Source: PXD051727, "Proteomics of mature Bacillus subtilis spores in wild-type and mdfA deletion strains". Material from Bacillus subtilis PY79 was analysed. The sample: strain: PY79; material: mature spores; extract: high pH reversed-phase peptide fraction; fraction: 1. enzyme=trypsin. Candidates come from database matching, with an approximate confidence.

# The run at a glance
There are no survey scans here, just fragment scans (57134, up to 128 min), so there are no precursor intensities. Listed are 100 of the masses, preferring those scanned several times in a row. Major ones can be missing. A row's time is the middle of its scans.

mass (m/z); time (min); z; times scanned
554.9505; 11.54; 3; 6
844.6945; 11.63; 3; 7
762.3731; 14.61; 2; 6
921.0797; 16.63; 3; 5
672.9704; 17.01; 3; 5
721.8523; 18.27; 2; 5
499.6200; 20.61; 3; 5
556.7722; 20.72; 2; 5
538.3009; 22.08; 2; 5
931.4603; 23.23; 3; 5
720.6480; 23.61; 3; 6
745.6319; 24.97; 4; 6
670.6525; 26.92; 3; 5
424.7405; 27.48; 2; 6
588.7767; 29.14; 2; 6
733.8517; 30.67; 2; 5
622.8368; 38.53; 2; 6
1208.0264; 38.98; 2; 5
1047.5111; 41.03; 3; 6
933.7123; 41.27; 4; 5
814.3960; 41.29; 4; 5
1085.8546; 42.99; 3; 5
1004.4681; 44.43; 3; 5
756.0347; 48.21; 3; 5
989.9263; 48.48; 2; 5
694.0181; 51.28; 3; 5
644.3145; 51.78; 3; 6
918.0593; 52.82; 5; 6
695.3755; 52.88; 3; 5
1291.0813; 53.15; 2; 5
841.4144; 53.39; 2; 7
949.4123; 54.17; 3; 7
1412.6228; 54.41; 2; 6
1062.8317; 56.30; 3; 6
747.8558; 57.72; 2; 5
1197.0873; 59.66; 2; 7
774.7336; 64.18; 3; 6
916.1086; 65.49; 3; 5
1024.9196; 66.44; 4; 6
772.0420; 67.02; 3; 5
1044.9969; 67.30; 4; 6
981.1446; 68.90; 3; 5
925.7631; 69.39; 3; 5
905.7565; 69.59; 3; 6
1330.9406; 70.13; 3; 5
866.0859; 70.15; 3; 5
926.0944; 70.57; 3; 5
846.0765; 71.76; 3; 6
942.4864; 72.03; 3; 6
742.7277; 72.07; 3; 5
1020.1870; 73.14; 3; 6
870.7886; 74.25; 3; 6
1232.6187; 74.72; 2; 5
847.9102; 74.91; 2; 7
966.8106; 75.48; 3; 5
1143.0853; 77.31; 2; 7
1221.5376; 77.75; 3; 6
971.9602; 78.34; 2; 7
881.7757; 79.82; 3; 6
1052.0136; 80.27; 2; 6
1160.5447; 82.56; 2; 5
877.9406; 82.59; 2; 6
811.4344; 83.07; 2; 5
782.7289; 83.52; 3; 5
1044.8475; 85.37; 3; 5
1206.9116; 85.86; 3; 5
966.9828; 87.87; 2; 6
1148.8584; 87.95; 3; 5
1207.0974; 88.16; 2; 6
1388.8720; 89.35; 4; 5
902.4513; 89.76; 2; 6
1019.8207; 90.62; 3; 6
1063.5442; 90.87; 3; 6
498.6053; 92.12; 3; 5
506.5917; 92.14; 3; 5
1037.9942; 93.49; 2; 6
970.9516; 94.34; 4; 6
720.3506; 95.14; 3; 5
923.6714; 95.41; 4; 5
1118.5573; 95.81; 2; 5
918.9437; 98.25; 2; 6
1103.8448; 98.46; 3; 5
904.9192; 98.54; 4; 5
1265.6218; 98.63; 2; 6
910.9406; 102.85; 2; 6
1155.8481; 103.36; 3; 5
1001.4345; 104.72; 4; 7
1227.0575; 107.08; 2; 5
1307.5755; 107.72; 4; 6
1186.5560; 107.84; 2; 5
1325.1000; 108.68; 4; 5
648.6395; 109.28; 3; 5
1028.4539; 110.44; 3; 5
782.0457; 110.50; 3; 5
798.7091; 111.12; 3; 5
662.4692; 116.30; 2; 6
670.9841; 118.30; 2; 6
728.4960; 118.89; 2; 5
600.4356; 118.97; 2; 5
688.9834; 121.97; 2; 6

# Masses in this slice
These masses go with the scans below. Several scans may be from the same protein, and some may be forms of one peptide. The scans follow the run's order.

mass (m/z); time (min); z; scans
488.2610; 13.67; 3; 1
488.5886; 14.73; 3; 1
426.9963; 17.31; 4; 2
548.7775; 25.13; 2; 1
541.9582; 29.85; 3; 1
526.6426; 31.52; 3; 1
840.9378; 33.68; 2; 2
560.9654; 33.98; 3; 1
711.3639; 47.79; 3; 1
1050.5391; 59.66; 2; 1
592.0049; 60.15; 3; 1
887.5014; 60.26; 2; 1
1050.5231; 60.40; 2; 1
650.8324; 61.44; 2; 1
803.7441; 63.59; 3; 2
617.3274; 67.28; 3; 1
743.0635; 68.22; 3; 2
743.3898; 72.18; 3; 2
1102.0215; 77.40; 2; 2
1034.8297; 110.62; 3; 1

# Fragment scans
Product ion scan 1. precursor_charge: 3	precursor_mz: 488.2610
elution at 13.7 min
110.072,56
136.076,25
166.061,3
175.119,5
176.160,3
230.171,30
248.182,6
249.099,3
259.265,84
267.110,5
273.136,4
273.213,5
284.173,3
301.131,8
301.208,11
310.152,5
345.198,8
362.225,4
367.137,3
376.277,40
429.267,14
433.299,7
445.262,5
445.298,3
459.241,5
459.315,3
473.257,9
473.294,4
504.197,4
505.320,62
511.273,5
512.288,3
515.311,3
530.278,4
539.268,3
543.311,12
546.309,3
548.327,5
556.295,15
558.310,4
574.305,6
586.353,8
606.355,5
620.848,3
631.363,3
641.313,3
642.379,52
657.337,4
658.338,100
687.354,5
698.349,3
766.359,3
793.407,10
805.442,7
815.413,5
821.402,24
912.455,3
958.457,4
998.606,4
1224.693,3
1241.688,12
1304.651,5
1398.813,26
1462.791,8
Rank 1: [+229.1629]-AQNDYHEK[+229.1629] (prob. 0.99)
Protein: Ktr system potassium uptake protein C (ktrC, P39760)
Peaks accounted for: 110.072: H immonium, 136.076: Y immonium, 230.171: intact tag, 249.099: internal-HE-H2O, 267.110: internal-HE, 273.136: internal-YH-CO, 273.213: a1, 301.131: internal-YH, 301.208: b1, 376.277: y1, 429.267: b2, 505.320: y2, 515.311: a3, 543.311: b3, 641.313: b4-NH3, 642.379: y3, 658.338: b4, 793.407: a5, 805.442: y4, 821.402: b5, 958.457: b6

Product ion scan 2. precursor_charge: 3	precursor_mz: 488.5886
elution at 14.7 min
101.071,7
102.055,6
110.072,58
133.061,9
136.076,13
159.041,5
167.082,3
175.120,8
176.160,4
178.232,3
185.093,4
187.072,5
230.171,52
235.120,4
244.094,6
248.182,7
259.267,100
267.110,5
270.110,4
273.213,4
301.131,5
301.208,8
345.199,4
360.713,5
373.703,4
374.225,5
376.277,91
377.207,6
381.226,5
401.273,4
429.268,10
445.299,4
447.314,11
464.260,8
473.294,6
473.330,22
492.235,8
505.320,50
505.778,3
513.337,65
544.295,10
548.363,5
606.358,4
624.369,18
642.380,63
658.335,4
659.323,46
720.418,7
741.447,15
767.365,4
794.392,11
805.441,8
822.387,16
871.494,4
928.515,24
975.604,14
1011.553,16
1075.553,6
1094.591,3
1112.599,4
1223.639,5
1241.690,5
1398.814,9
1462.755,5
Compared with scan 1, the neutral mass is about 0.98 Da heavier. The peaks in common include scan 1's b1, b2, y1, y2, y3 and y4. Moved by the same mass: that scan's b3 to 544.295, b4 to 659.323, b5 to 822.387.
Rank 1: [+229.1629]-AQN[+0.9840]DYHEK[+229.1629] (prob. 0.98)
Protein: Ktr system potassium uptake protein C (ktrC, P39760)
Peaks accounted for: 101.071: Q immonium, 102.055: E immonium, 110.072: H immonium, 136.076: Y immonium, 230.171: intact tag, 244.094: internal-QN[+0.9840], 267.110: internal-HE, 273.213: a1, 301.131: internal-YH, 301.208: b1, 376.277: y1, 401.273: a2, 429.268: b2, 505.320: y2, 544.295: b3, 624.369: y3-H2O, 642.380: y3, 659.323: b4, 794.392: a5, 805.441: y4, 822.387: b5

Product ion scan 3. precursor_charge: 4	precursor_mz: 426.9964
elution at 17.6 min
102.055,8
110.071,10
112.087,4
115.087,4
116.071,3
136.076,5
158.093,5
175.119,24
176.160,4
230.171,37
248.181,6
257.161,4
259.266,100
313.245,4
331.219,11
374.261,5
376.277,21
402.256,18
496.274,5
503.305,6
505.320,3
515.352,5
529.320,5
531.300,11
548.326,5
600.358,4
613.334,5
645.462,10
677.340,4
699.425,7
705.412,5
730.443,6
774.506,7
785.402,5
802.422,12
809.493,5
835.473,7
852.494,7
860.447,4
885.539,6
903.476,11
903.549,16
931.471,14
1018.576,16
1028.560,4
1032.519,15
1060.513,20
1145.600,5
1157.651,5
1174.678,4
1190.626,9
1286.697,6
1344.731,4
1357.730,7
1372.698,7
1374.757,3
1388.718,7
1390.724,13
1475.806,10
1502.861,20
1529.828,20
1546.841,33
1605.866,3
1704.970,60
Rank 1: [+229.1629]-TAERDEELK[+229.1629]R (prob. 0.99)
Protein: Uncharacterized protein YwdI (ywdI, P39617)
Peaks accounted for: 102.055: E immonium, 112.087: R-NH3 immonium, 158.093: y1-NH3, 175.119: y1, 230.171: intact tag, 331.219: b1, 374.261: a2, 402.256: b2, 503.305: a3, 515.352: y2-NH3, 531.300: b3, 645.462: y3, 774.506: y4, 785.402: b5-NH3, 802.422: b5, 885.539: y5-H2O, 903.476: a6, 903.549: y5, 931.471: b6, 1018.576: y6, 1032.519: a7, 1060.513: b7, 1157.651: y7-NH3, 1174.678: y7, 1286.697: y8-NH3, 1357.730: y9-NH3, 1374.757: y9, 1704.970: precursor

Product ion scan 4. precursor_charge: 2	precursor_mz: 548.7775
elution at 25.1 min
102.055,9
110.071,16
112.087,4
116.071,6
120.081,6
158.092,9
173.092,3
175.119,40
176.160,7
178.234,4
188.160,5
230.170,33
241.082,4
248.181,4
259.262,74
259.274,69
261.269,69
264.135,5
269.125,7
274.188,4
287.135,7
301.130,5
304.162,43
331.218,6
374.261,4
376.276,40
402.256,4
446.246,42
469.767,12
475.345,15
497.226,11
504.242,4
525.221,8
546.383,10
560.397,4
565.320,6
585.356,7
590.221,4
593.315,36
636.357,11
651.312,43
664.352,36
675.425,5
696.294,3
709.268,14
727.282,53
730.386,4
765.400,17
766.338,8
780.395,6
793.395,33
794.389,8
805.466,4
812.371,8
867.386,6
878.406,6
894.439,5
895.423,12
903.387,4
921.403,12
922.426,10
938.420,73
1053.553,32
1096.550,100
Rank 1: [+229.1629]-TDFAEER (prob. 0.99)
Protein: Ribosome maturation factor RimM (rimM, O31740)
Peaks accounted for: 102.055: E immonium, 112.087: R-NH3 immonium, 120.081: F immonium, 158.092: y1-NH3, 175.119: y1, 230.170: intact tag, 287.135: y2-NH3, 304.162: y2, 331.218: b1, 446.246: b2, 504.242: y4, 565.320: a3, 593.315: b3, 636.357: a4, 651.312: y5, 664.352: b4, 765.400: a5, 766.338: y6, 793.395: b5, 1096.550: precursor

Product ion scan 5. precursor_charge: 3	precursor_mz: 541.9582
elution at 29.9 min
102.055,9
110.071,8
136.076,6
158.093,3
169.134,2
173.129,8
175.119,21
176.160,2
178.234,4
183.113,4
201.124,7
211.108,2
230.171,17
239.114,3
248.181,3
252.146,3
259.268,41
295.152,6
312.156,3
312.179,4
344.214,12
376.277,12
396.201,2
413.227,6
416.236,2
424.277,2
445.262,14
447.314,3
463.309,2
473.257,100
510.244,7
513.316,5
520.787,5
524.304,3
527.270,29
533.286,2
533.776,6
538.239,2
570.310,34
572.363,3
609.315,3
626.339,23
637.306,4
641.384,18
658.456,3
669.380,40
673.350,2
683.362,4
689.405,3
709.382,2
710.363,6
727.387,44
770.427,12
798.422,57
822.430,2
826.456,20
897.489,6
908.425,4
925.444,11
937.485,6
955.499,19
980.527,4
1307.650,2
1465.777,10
Rank 1: [+229.1629]-NEPVEVTVNTHR (prob. 0.99)
Protein: Ribosome maturation factor RimM (rimM, O31740)
Peaks accounted for: 102.055: E immonium, 110.071: H immonium, 158.093: y1-NH3, 173.129: internal-VT-CO, 175.119: y1, 183.113: internal-VT-H2O, 201.124: internal-VT, 230.171: intact tag, 239.114: internal-TH, 295.152: y2-NH3, 312.179: y2, 344.214: b1, 396.201: y3-NH3, 413.227: y3, 445.262: a2, 473.257: b2, 510.244: y4-NH3, 527.270: y4, 570.310: b3, 609.315: y5-NH3, 626.339: y5, 641.384: a4, 669.380: b4, 709.382: y6-H2O, 710.363: y6-NH3, 727.387: y6, 770.427: a5, 798.422: b5, 826.456: y7, 897.489: b6, 937.485: y8-H2O, 955.499: y8, 980.527: b7-H2O

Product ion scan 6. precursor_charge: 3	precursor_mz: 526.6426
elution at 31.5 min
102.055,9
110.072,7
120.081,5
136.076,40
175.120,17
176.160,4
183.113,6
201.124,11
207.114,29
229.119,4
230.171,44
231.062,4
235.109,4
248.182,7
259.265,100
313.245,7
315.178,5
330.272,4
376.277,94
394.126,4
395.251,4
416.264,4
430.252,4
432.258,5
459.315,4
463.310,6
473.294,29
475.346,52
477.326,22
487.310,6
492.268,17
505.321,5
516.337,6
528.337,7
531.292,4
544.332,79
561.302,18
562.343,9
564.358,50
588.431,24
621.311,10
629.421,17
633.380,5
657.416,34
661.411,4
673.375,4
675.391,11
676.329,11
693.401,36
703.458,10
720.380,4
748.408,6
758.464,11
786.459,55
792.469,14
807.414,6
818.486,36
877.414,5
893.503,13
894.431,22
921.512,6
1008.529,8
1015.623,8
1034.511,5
Rank 1: K[+229.1629]DAIEVESTK[+229.1629] (prob. 0.85); [+229.1629]-KDAIEVESTK[+229.1629] (prob. 0.10)
The fragments leave the site open.
Protein: Methionine-binding lipoprotein MetQ (metQ, O32167)
Peaks accounted for, assuming the first: 102.055: E immonium, 201.124: internal-EV-CO, 229.119: internal-EV, 230.171: intact tag, 330.272: a1, 376.277: y1, 459.315: y2-H2O, 473.294: b2, 477.326: y2, 516.337: a3, 544.332: b3, 564.358: y3, 629.421: a4, 657.416: b4, 675.391: y4-H2O, 693.401: y4, 758.464: a5, 786.459: b5, 792.469: y5, 921.512: y6

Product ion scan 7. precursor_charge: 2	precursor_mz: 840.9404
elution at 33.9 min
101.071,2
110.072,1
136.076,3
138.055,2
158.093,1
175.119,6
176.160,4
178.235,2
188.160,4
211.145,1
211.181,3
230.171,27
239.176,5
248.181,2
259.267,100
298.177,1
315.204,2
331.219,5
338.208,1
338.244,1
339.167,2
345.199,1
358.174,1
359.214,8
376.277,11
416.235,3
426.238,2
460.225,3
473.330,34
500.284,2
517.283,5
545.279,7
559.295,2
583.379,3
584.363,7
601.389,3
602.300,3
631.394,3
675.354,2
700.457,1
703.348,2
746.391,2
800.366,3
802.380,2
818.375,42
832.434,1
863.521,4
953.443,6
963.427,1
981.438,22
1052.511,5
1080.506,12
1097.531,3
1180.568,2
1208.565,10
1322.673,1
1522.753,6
Rank 1: [+229.1629]-EGEGTDYVQPK[+229.1629] (prob. 0.90)
Protein: Penicillin-binding protein 1F (pbpF, P38050)
Peaks accounted for: 101.071: Q immonium, 136.076: Y immonium, 230.171: intact tag, 331.219: a1, 359.214: b1, 376.277: y1, 416.235: b2, 473.330: y2, 517.283: a3, 545.279: b3, 583.379: y3-H2O, 584.363: y3-NH3, 601.389: y3, 602.300: b4, 675.354: a5, 700.457: y4, 703.348: b5, 800.366: b6-H2O, 818.375: b6, 832.434: precursor-NH3++, 863.521: y5, 953.443: a7, 963.427: b7-H2O, 981.438: b7, 1052.511: a8, 1080.506: b8, 1180.568: a9, 1208.565: b9, 1322.673: y10

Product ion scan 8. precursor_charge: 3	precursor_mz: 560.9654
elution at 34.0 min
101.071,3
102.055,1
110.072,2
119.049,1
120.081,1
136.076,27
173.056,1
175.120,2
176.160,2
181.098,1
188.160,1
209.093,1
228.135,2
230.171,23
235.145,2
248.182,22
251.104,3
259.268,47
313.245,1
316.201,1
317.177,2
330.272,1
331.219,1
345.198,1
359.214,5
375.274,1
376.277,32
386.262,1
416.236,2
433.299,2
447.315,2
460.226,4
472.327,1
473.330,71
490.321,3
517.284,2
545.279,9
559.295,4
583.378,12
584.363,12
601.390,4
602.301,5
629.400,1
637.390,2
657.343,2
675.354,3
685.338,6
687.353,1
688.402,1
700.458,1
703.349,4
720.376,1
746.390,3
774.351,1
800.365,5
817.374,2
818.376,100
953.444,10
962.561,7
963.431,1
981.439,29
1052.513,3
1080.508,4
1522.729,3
The same neutral mass as scan 7, at another charge and at about the same time. Shared peaks include that scan's b5, b6, b7, b8, y1, y2, y3 and y4.
Rank 1: [+229.1629]-EGEGTDYVQPK[+229.1629] (prob. 0.99)
Protein: Penicillin-binding protein 1F (pbpF, P38050)
Peaks accounted for: 101.071: Q immonium, 102.055: E immonium, 136.076: Y immonium, 228.135: internal-VQ, 230.171: intact tag, 331.219: a1, 359.214: b1, 376.277: y1, 416.236: b2, 473.330: y2, 517.284: a3, 545.279: b3, 583.378: y3-H2O, 584.363: y3-NH3, 601.390: y3, 602.301: b4, 675.354: a5, 685.338: b5-H2O, 700.458: y4, 703.349: b5, 800.365: b6-H2O, 818.376: b6, 953.444: a7, 963.431: b7-H2O, 981.439: b7, 1052.513: a8, 1080.508: b8

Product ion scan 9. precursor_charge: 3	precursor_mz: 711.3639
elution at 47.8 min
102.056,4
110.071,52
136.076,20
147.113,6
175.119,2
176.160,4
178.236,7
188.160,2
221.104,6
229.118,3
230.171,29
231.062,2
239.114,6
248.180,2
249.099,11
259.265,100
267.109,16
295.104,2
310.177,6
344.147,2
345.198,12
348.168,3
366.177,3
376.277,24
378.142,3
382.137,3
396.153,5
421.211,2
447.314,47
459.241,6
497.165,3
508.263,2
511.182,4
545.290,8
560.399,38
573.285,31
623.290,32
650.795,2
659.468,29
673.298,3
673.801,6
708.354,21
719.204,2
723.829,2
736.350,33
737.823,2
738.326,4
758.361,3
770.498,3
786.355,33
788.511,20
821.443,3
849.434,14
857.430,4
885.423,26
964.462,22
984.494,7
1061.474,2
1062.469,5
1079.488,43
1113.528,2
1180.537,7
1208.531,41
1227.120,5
Rank 1: none found
Some peaks fit a peptide that may have been co-isolated: [+229.1629]-DNNYLDDEHEVIAK[+229.1629] (3+), giving 376.277: y1, 447.314: y2, 459.241: b2, 560.399: y3, 573.285: b3, 659.468: y4, 736.350: b4, 788.511: y5, 849.434: b5, 964.462: b6, 1079.488: b7, 1208.531: b8

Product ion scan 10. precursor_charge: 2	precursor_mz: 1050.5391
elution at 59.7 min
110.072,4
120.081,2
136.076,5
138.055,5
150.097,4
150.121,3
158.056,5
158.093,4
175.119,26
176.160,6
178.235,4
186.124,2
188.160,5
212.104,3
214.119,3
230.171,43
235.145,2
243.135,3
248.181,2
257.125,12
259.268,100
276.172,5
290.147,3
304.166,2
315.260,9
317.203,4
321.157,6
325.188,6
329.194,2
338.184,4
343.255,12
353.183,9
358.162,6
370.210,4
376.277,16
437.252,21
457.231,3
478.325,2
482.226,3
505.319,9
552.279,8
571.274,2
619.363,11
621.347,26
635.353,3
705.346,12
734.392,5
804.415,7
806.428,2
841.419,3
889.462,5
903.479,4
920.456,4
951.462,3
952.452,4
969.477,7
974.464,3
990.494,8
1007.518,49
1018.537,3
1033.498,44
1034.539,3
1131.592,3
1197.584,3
Rank 1: [+229.1629]-SLC[+57.0215]DVVLDQPENASAPR (prob. 0.90)
Protein: Uncharacterized protein YwdI (ywdI, P39617)
Peaks accounted for: 158.093: y1-NH3, 175.119: y1, 230.171: intact tag, 317.203: b1, 705.346: b4, 804.415: b5, 841.419: y8, 903.479: b6, 951.462: y9-H2O, 952.452: y9-NH3, 969.477: y9, 1131.592: b8, 1197.584: y11

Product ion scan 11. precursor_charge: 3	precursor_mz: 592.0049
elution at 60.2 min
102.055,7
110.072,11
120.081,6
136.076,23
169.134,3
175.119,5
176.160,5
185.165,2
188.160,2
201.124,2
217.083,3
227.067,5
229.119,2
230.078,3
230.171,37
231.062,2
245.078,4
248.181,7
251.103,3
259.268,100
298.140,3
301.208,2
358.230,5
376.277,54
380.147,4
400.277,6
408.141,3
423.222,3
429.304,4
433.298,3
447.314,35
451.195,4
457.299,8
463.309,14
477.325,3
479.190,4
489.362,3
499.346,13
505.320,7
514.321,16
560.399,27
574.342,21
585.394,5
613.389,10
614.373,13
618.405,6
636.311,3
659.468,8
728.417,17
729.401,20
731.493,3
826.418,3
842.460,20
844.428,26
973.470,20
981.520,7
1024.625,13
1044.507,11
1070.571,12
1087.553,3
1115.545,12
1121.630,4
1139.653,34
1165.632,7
Rank 1: [+229.1629]-GLVDDN[+0.9840]EAAVIAK[+229.1629] (prob. 0.99)
Protein: Cytochrome c-551 (cccB, O34594)
Peaks accounted for: 102.055: E immonium, 230.171: intact tag, 376.277: y1, 400.277: b2, 429.304: y2-H2O, 447.314: y2, 499.346: b3, 560.399: y3, 614.373: b4, 659.468: y4, 729.401: b5, 826.418: b6-H2O, 844.428: b6, 973.470: b7, 1044.507: b8, 1087.553: a9, 1115.545: b9

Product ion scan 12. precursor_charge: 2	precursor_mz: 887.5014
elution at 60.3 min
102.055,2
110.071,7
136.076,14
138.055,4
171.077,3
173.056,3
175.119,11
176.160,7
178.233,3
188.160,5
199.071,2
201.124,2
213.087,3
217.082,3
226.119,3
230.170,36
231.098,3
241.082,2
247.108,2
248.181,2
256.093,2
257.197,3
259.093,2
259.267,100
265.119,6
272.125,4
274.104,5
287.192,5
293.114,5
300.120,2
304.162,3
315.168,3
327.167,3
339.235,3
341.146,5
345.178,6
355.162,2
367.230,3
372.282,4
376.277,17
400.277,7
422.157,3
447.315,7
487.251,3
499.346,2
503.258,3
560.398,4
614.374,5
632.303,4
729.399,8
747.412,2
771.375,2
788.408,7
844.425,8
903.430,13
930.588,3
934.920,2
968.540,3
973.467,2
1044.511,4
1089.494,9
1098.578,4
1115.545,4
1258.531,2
The same neutral mass as scan 11, in a different charge state and at about the same time. Recurring here: scan 11's b5, b6, b7, b8, b9, y1, y2 and y3.
Rank 1: [+229.1629]-GLVDDN[+0.9840]EAAVIAK[+229.1629] (prob. 0.99)
Protein: Cytochrome c-551 (cccB, O34594)
Peaks accounted for: 102.055: E immonium, 230.170: intact tag, 287.192: b1, 372.282: a2, 376.277: y1, 400.277: b2, 447.315: y2, 499.346: b3, 560.398: y3, 614.374: b4, 729.399: b5, 844.425: b6, 930.588: y7, 973.467: b7, 1044.511: b8, 1115.545: b9

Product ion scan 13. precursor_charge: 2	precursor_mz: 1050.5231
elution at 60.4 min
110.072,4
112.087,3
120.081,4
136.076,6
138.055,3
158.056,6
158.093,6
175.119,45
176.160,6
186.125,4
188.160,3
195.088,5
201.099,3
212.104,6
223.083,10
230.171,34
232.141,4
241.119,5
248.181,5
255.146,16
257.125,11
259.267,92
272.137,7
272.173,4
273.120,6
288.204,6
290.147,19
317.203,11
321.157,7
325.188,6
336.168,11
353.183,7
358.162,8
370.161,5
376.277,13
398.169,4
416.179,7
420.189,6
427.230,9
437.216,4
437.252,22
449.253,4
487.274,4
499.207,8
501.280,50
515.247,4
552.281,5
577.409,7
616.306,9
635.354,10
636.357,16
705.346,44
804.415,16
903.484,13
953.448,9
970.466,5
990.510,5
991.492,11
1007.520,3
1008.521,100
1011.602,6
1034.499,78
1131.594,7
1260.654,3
The same precursor as scan 10. The peaks in common include that scan's b1, b4, b5, b6, b8 and y1.
Rank 1: [+229.1629]-SLC[+57.0215]DVVLDQPENASAPR (prob. 0.90)
Protein: Uncharacterized protein YwdI (ywdI, P39617)
Peaks accounted for: 112.087: R-NH3 immonium, 158.093: y1-NH3, 175.119: y1, 230.171: intact tag, 255.146: y2-NH3, 272.173: y2, 273.120: internal-NAS, 317.203: b1, 501.280: y5, 705.346: b4, 804.415: b5, 903.484: b6, 1131.594: b8

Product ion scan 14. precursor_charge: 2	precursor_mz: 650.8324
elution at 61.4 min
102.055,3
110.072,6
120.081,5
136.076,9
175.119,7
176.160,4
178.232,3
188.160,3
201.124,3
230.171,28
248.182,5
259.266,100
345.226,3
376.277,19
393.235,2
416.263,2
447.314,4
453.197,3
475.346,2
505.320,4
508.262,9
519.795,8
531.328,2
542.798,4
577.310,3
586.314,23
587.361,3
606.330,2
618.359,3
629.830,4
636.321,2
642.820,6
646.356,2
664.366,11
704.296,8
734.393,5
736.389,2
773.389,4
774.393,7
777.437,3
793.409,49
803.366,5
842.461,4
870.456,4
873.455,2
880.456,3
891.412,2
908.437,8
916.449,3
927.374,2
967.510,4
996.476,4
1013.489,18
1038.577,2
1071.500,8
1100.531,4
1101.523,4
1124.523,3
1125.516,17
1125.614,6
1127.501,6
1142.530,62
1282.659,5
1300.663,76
Rank 1: [+229.1629]-YDGAVLPVSE plus a sodium ion in place of a proton (+21.982 Da), site not determined (prob. 0.25)
Protein: Methionine-binding lipoprotein MetQ (metQ, O32167), if the peptide is right
Peaks accounted for: 136.076: Y immonium, 230.171: intact tag, 393.235: b1, 453.197: y4, 508.262: b2, 636.321: b4, 736.389: y7, 793.409: y8, 908.437: y9, 1300.663: precursor

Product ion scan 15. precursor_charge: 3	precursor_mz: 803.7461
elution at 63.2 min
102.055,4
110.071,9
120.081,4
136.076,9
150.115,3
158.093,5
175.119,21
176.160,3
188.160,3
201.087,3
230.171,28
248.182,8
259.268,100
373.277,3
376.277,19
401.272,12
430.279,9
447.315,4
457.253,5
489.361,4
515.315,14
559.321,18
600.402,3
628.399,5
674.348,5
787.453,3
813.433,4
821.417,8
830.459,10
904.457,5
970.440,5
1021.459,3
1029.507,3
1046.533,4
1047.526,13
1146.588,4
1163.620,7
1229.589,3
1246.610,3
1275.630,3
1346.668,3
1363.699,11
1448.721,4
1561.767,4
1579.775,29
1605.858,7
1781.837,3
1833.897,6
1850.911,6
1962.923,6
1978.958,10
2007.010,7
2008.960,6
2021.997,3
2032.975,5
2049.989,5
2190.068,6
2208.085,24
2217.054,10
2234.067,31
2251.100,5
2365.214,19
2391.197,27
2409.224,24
Rank 1: no reliable match

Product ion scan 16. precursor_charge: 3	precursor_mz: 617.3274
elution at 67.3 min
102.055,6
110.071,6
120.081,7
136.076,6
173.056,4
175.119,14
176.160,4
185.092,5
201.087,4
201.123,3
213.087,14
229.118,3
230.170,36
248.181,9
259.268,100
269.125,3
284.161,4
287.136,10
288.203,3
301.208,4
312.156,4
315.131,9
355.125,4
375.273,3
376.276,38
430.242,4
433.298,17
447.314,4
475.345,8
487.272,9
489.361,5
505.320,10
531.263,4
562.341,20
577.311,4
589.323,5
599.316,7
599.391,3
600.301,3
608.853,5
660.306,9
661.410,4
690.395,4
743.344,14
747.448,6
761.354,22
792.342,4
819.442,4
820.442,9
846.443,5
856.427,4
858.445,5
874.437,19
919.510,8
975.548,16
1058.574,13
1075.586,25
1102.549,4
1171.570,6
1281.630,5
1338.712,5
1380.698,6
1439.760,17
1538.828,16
Rank 1: [+229.1629]-DGEETLLDSVEGK[+229.1629] (prob. 0.90)
Protein: Penicillin-binding protein 1F (pbpF, P38050)
Peaks accounted for: 102.055: E immonium, 230.170: intact tag, 376.276: y1, 433.298: y2, 531.263: b3, 562.341: y3, 660.306: b4, 661.410: y4, 743.344: b5-H2O, 761.354: b5, 846.443: y6-NH3, 856.427: b6-H2O, 874.437: b6, 1102.549: b8, 1171.570: b9-H2O

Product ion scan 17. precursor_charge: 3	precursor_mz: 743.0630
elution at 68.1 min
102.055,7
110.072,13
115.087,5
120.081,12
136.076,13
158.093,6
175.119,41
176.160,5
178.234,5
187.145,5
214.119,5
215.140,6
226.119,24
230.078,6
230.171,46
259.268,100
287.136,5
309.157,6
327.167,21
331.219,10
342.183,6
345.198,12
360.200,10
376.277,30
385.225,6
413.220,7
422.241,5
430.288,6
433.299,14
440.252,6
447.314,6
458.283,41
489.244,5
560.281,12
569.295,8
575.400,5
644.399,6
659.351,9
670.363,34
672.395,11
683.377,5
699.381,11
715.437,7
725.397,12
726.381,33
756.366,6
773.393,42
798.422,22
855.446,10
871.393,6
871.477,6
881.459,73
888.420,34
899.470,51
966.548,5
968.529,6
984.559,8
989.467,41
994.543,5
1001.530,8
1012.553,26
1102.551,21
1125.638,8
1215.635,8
Rank 1: [+229.1629]-DLPDGATIILTN[+0.9840]NVAEQGR (prob. 0.99)
Protein: Methionine-binding lipoprotein MetQ (metQ, O32167)
Peaks accounted for: 102.055: E immonium, 158.093: y1-NH3, 175.119: y1, 187.145: internal-TI-CO, 214.119: internal-NV, 215.140: internal-TI, 230.078: internal-N[+0.9840]N, 230.171: intact tag, 345.198: b1, 360.200: y3, 430.288: a2, 458.283: b2, 489.244: y4, 560.281: y5, 659.351: y6, 670.363: b4, 756.366: y7-NH3, 773.393: y7, 798.422: b6, 871.393: y8-NH3, 871.477: a7, 881.459: b7-H2O, 888.420: y8, 899.470: b7, 984.559: a8, 989.467: y9, 994.543: b8-H2O, 1012.553: b8, 1102.551: y10, 1125.638: b9, 1215.635: y11

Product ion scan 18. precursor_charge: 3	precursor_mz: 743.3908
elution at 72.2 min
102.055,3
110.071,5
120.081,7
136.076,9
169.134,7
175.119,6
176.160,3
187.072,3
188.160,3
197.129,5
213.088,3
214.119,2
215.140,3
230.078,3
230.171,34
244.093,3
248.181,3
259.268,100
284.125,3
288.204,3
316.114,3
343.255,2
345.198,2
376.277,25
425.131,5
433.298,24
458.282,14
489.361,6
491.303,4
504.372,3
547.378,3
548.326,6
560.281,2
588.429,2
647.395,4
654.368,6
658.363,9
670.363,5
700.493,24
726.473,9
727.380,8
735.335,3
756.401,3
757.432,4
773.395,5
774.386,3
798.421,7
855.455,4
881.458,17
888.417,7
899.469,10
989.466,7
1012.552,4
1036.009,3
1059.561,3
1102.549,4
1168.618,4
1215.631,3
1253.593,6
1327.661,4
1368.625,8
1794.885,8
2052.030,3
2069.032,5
Rank 1: [+229.1629]-DLPDGATIILTN[+0.9840]NVAEQGR picked at isotope +1 (prob. 0.80); [+229.1629]-DLPDGATIILTNN[+0.9840]VAEQGR picked at isotope +1 (prob. 0.10)
Protein: Methionine-binding lipoprotein MetQ (metQ, O32167)
Peaks accounted for, assuming the first: 102.055: E immonium, 175.119: y1, 230.171: intact tag, 244.093: internal-DGA, 345.198: b1, 458.282: b2, 560.281: y5, 670.363: b4, 727.380: b5, 773.395: y7, 798.421: b6, 881.458: b7-H2O, 888.417: y8, 899.469: b7, 989.466: y9, 1012.552: b8, 1102.549: y10, 1215.631: y11

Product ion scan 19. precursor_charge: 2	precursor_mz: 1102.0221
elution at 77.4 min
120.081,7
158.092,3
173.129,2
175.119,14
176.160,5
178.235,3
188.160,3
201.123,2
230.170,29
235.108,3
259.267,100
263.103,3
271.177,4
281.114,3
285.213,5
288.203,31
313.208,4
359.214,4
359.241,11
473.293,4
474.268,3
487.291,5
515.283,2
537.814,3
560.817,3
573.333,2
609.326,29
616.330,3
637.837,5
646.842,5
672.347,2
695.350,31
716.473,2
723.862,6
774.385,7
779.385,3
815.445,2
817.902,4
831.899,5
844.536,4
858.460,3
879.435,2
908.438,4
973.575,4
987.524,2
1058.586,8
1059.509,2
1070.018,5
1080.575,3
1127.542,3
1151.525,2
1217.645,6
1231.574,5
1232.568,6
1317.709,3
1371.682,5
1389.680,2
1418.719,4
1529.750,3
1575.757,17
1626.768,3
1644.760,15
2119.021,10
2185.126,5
Rank 1: [+229.1629]-EK[+229.1629]QEEDGN[+0.9840]GESLFDF (prob. 0.99)
Protein: Uncharacterized protein YwdI (ywdI, P39617)
Peaks accounted for: 120.081: F immonium, 230.170: intact tag, 263.103: y2-H2O, 281.114: y2, 359.214: b1, 637.837: b7++, 695.350: b8++, 716.473: b2, 723.862: b9++, 779.385: b10-H2O++, 831.899: b11++, 844.536: b3, 879.435: b12-H2O++, 973.575: b4, 1217.645: b6, 1371.682: b8-H2O, 1575.757: b10

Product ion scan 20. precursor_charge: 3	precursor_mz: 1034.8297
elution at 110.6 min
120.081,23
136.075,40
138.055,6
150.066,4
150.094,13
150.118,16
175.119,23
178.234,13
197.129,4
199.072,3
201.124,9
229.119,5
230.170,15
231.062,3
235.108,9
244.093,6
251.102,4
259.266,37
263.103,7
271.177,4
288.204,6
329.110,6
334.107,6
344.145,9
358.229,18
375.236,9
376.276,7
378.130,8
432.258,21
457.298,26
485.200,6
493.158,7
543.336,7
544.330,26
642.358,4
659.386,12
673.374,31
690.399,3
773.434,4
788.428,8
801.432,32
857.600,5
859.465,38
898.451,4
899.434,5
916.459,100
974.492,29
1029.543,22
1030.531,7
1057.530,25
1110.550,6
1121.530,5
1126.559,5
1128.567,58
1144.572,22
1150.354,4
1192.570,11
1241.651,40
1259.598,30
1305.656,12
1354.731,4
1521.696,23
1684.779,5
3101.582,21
Rank 1: [+229.1629]-QVSEQDLDDFDYIIAM[+15.9949]DAENIGSLR (prob. 0.99)
Protein: Low molecular weight protein-tyrosine-phosphatase YfkJ (yfkJ, O35016)
Peaks accounted for: 120.081: F immonium, 136.075: Y immonium, 175.119: y1, 201.124: internal-SL, 229.119: internal-DL, 230.170: intact tag, 231.062: internal-DD, 235.108: internal-DF-CO, 244.093: internal-QD, 263.103: internal-DF, 271.177: y2-NH3, 288.204: y2, 334.107: internal-AM[+15.9949]D, 344.145: internal-DLD, 358.229: b1, 375.236: y3, 378.130: internal-DDF, 432.258: y4, 457.298: b2, 493.158: internal-DDFD, 544.330: b3, 642.358: y6-NH3, 659.386: y6, 673.374: b4, 773.434: a5, 788.428: y7, 801.432: b5, 859.465: y8, 898.451: b6-H2O, 899.434: b6-NH3, 916.459: b6, 974.492: y9, 1029.543: b7, 1057.530: y10-CH4SO, 1121.530: y10, 1126.559: b8-H2O, 1128.567: y11-CH4SO, 1144.572: b8, 1192.570: y11, 1241.651: y12-CH4SO, 1259.598: b9, 1305.656: y12, 1354.731: y13-CH4SO, 1521.696: b11

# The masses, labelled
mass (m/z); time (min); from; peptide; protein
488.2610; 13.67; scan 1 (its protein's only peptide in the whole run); [+229.1629]-AQNDYHEK[+229.1629]; ktrC (rests on one peptide)
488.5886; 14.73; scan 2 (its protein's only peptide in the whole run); [+229.1629]-AQN[+0.9840]DYHEK[+229.1629]; ktrC (rests on one peptide)
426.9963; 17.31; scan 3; [+229.1629]-TAERDEELK[+229.1629]R; ywdI
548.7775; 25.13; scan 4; [+229.1629]-TDFAEER; rimM
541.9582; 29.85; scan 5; [+229.1629]-NEPVEVTVNTHR; rimM
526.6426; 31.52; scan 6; K[+229.1629]DAIEVESTK[+229.1629] (site uncertain); metQ
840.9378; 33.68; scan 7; [+229.1629]-EGEGTDYVQPK[+229.1629]; pbpF
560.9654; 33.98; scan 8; [+229.1629]-EGEGTDYVQPK[+229.1629]; pbpF
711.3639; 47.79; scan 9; unlabelled; -
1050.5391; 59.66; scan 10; [+229.1629]-SLC[+57.0215]DVVLDQPENASAPR; ywdI
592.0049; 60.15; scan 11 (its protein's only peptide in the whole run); [+229.1629]-GLVDDN[+0.9840]EAAVIAK[+229.1629]; cccB (rests on one peptide)
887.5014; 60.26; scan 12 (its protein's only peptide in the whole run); [+229.1629]-GLVDDN[+0.9840]EAAVIAK[+229.1629]; cccB (rests on one peptide)
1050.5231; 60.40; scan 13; [+229.1629]-SLC[+57.0215]DVVLDQPENASAPR; ywdI
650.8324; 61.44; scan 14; [+229.1629]-YDGAVLPVSE, carrying a sodium ion in place of a proton (+21.982 Da) at an undetermined site (only a guess); metQ, if the peptide is right
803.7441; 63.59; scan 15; unlabelled; -
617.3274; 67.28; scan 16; [+229.1629]-DGEETLLDSVEGK[+229.1629]; pbpF
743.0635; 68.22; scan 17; [+229.1629]-DLPDGATIILTN[+0.9840]NVAEQGR; metQ
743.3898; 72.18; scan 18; [+229.1629]-DLPDGATIILTN[+0.9840]NVAEQGR picked at isotope +1 (uncertain); metQ
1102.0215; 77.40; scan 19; [+229.1629]-EK[+229.1629]QEEDGN[+0.9840]GESLFDF; ywdI
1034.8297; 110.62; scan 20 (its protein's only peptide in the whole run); [+229.1629]-QVSEQDLDDFDYIIAM[+15.9949]DAENIGSLR; yfkJ (rests on one peptide)

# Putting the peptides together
- Scans 3, 10, 13 and 19: 3 peptides of Uncharacterized protein YwdI (ywdI, P39617). These scans cover residues 21-30, 37-53 and 91-105 of its 105 residues.
- Scans 4 and 5: 2 peptides of Ribosome maturation factor RimM (rimM, O31740). These scans cover residues 27-33 and 48-59 of its 174 residues.
- Scans 6, 17 and 18: 2 peptides of Methionine-binding lipoprotein MetQ (metQ, O32167). These scans cover residues 126-144 and 216-225 of its 274 residues. Scan 14 may belong here too.
- Scans 7, 8 and 16: 2 peptides of Penicillin-binding protein 1F (pbpF, P38050). These scans cover residues 660-672 and 700-710 of its 714 residues.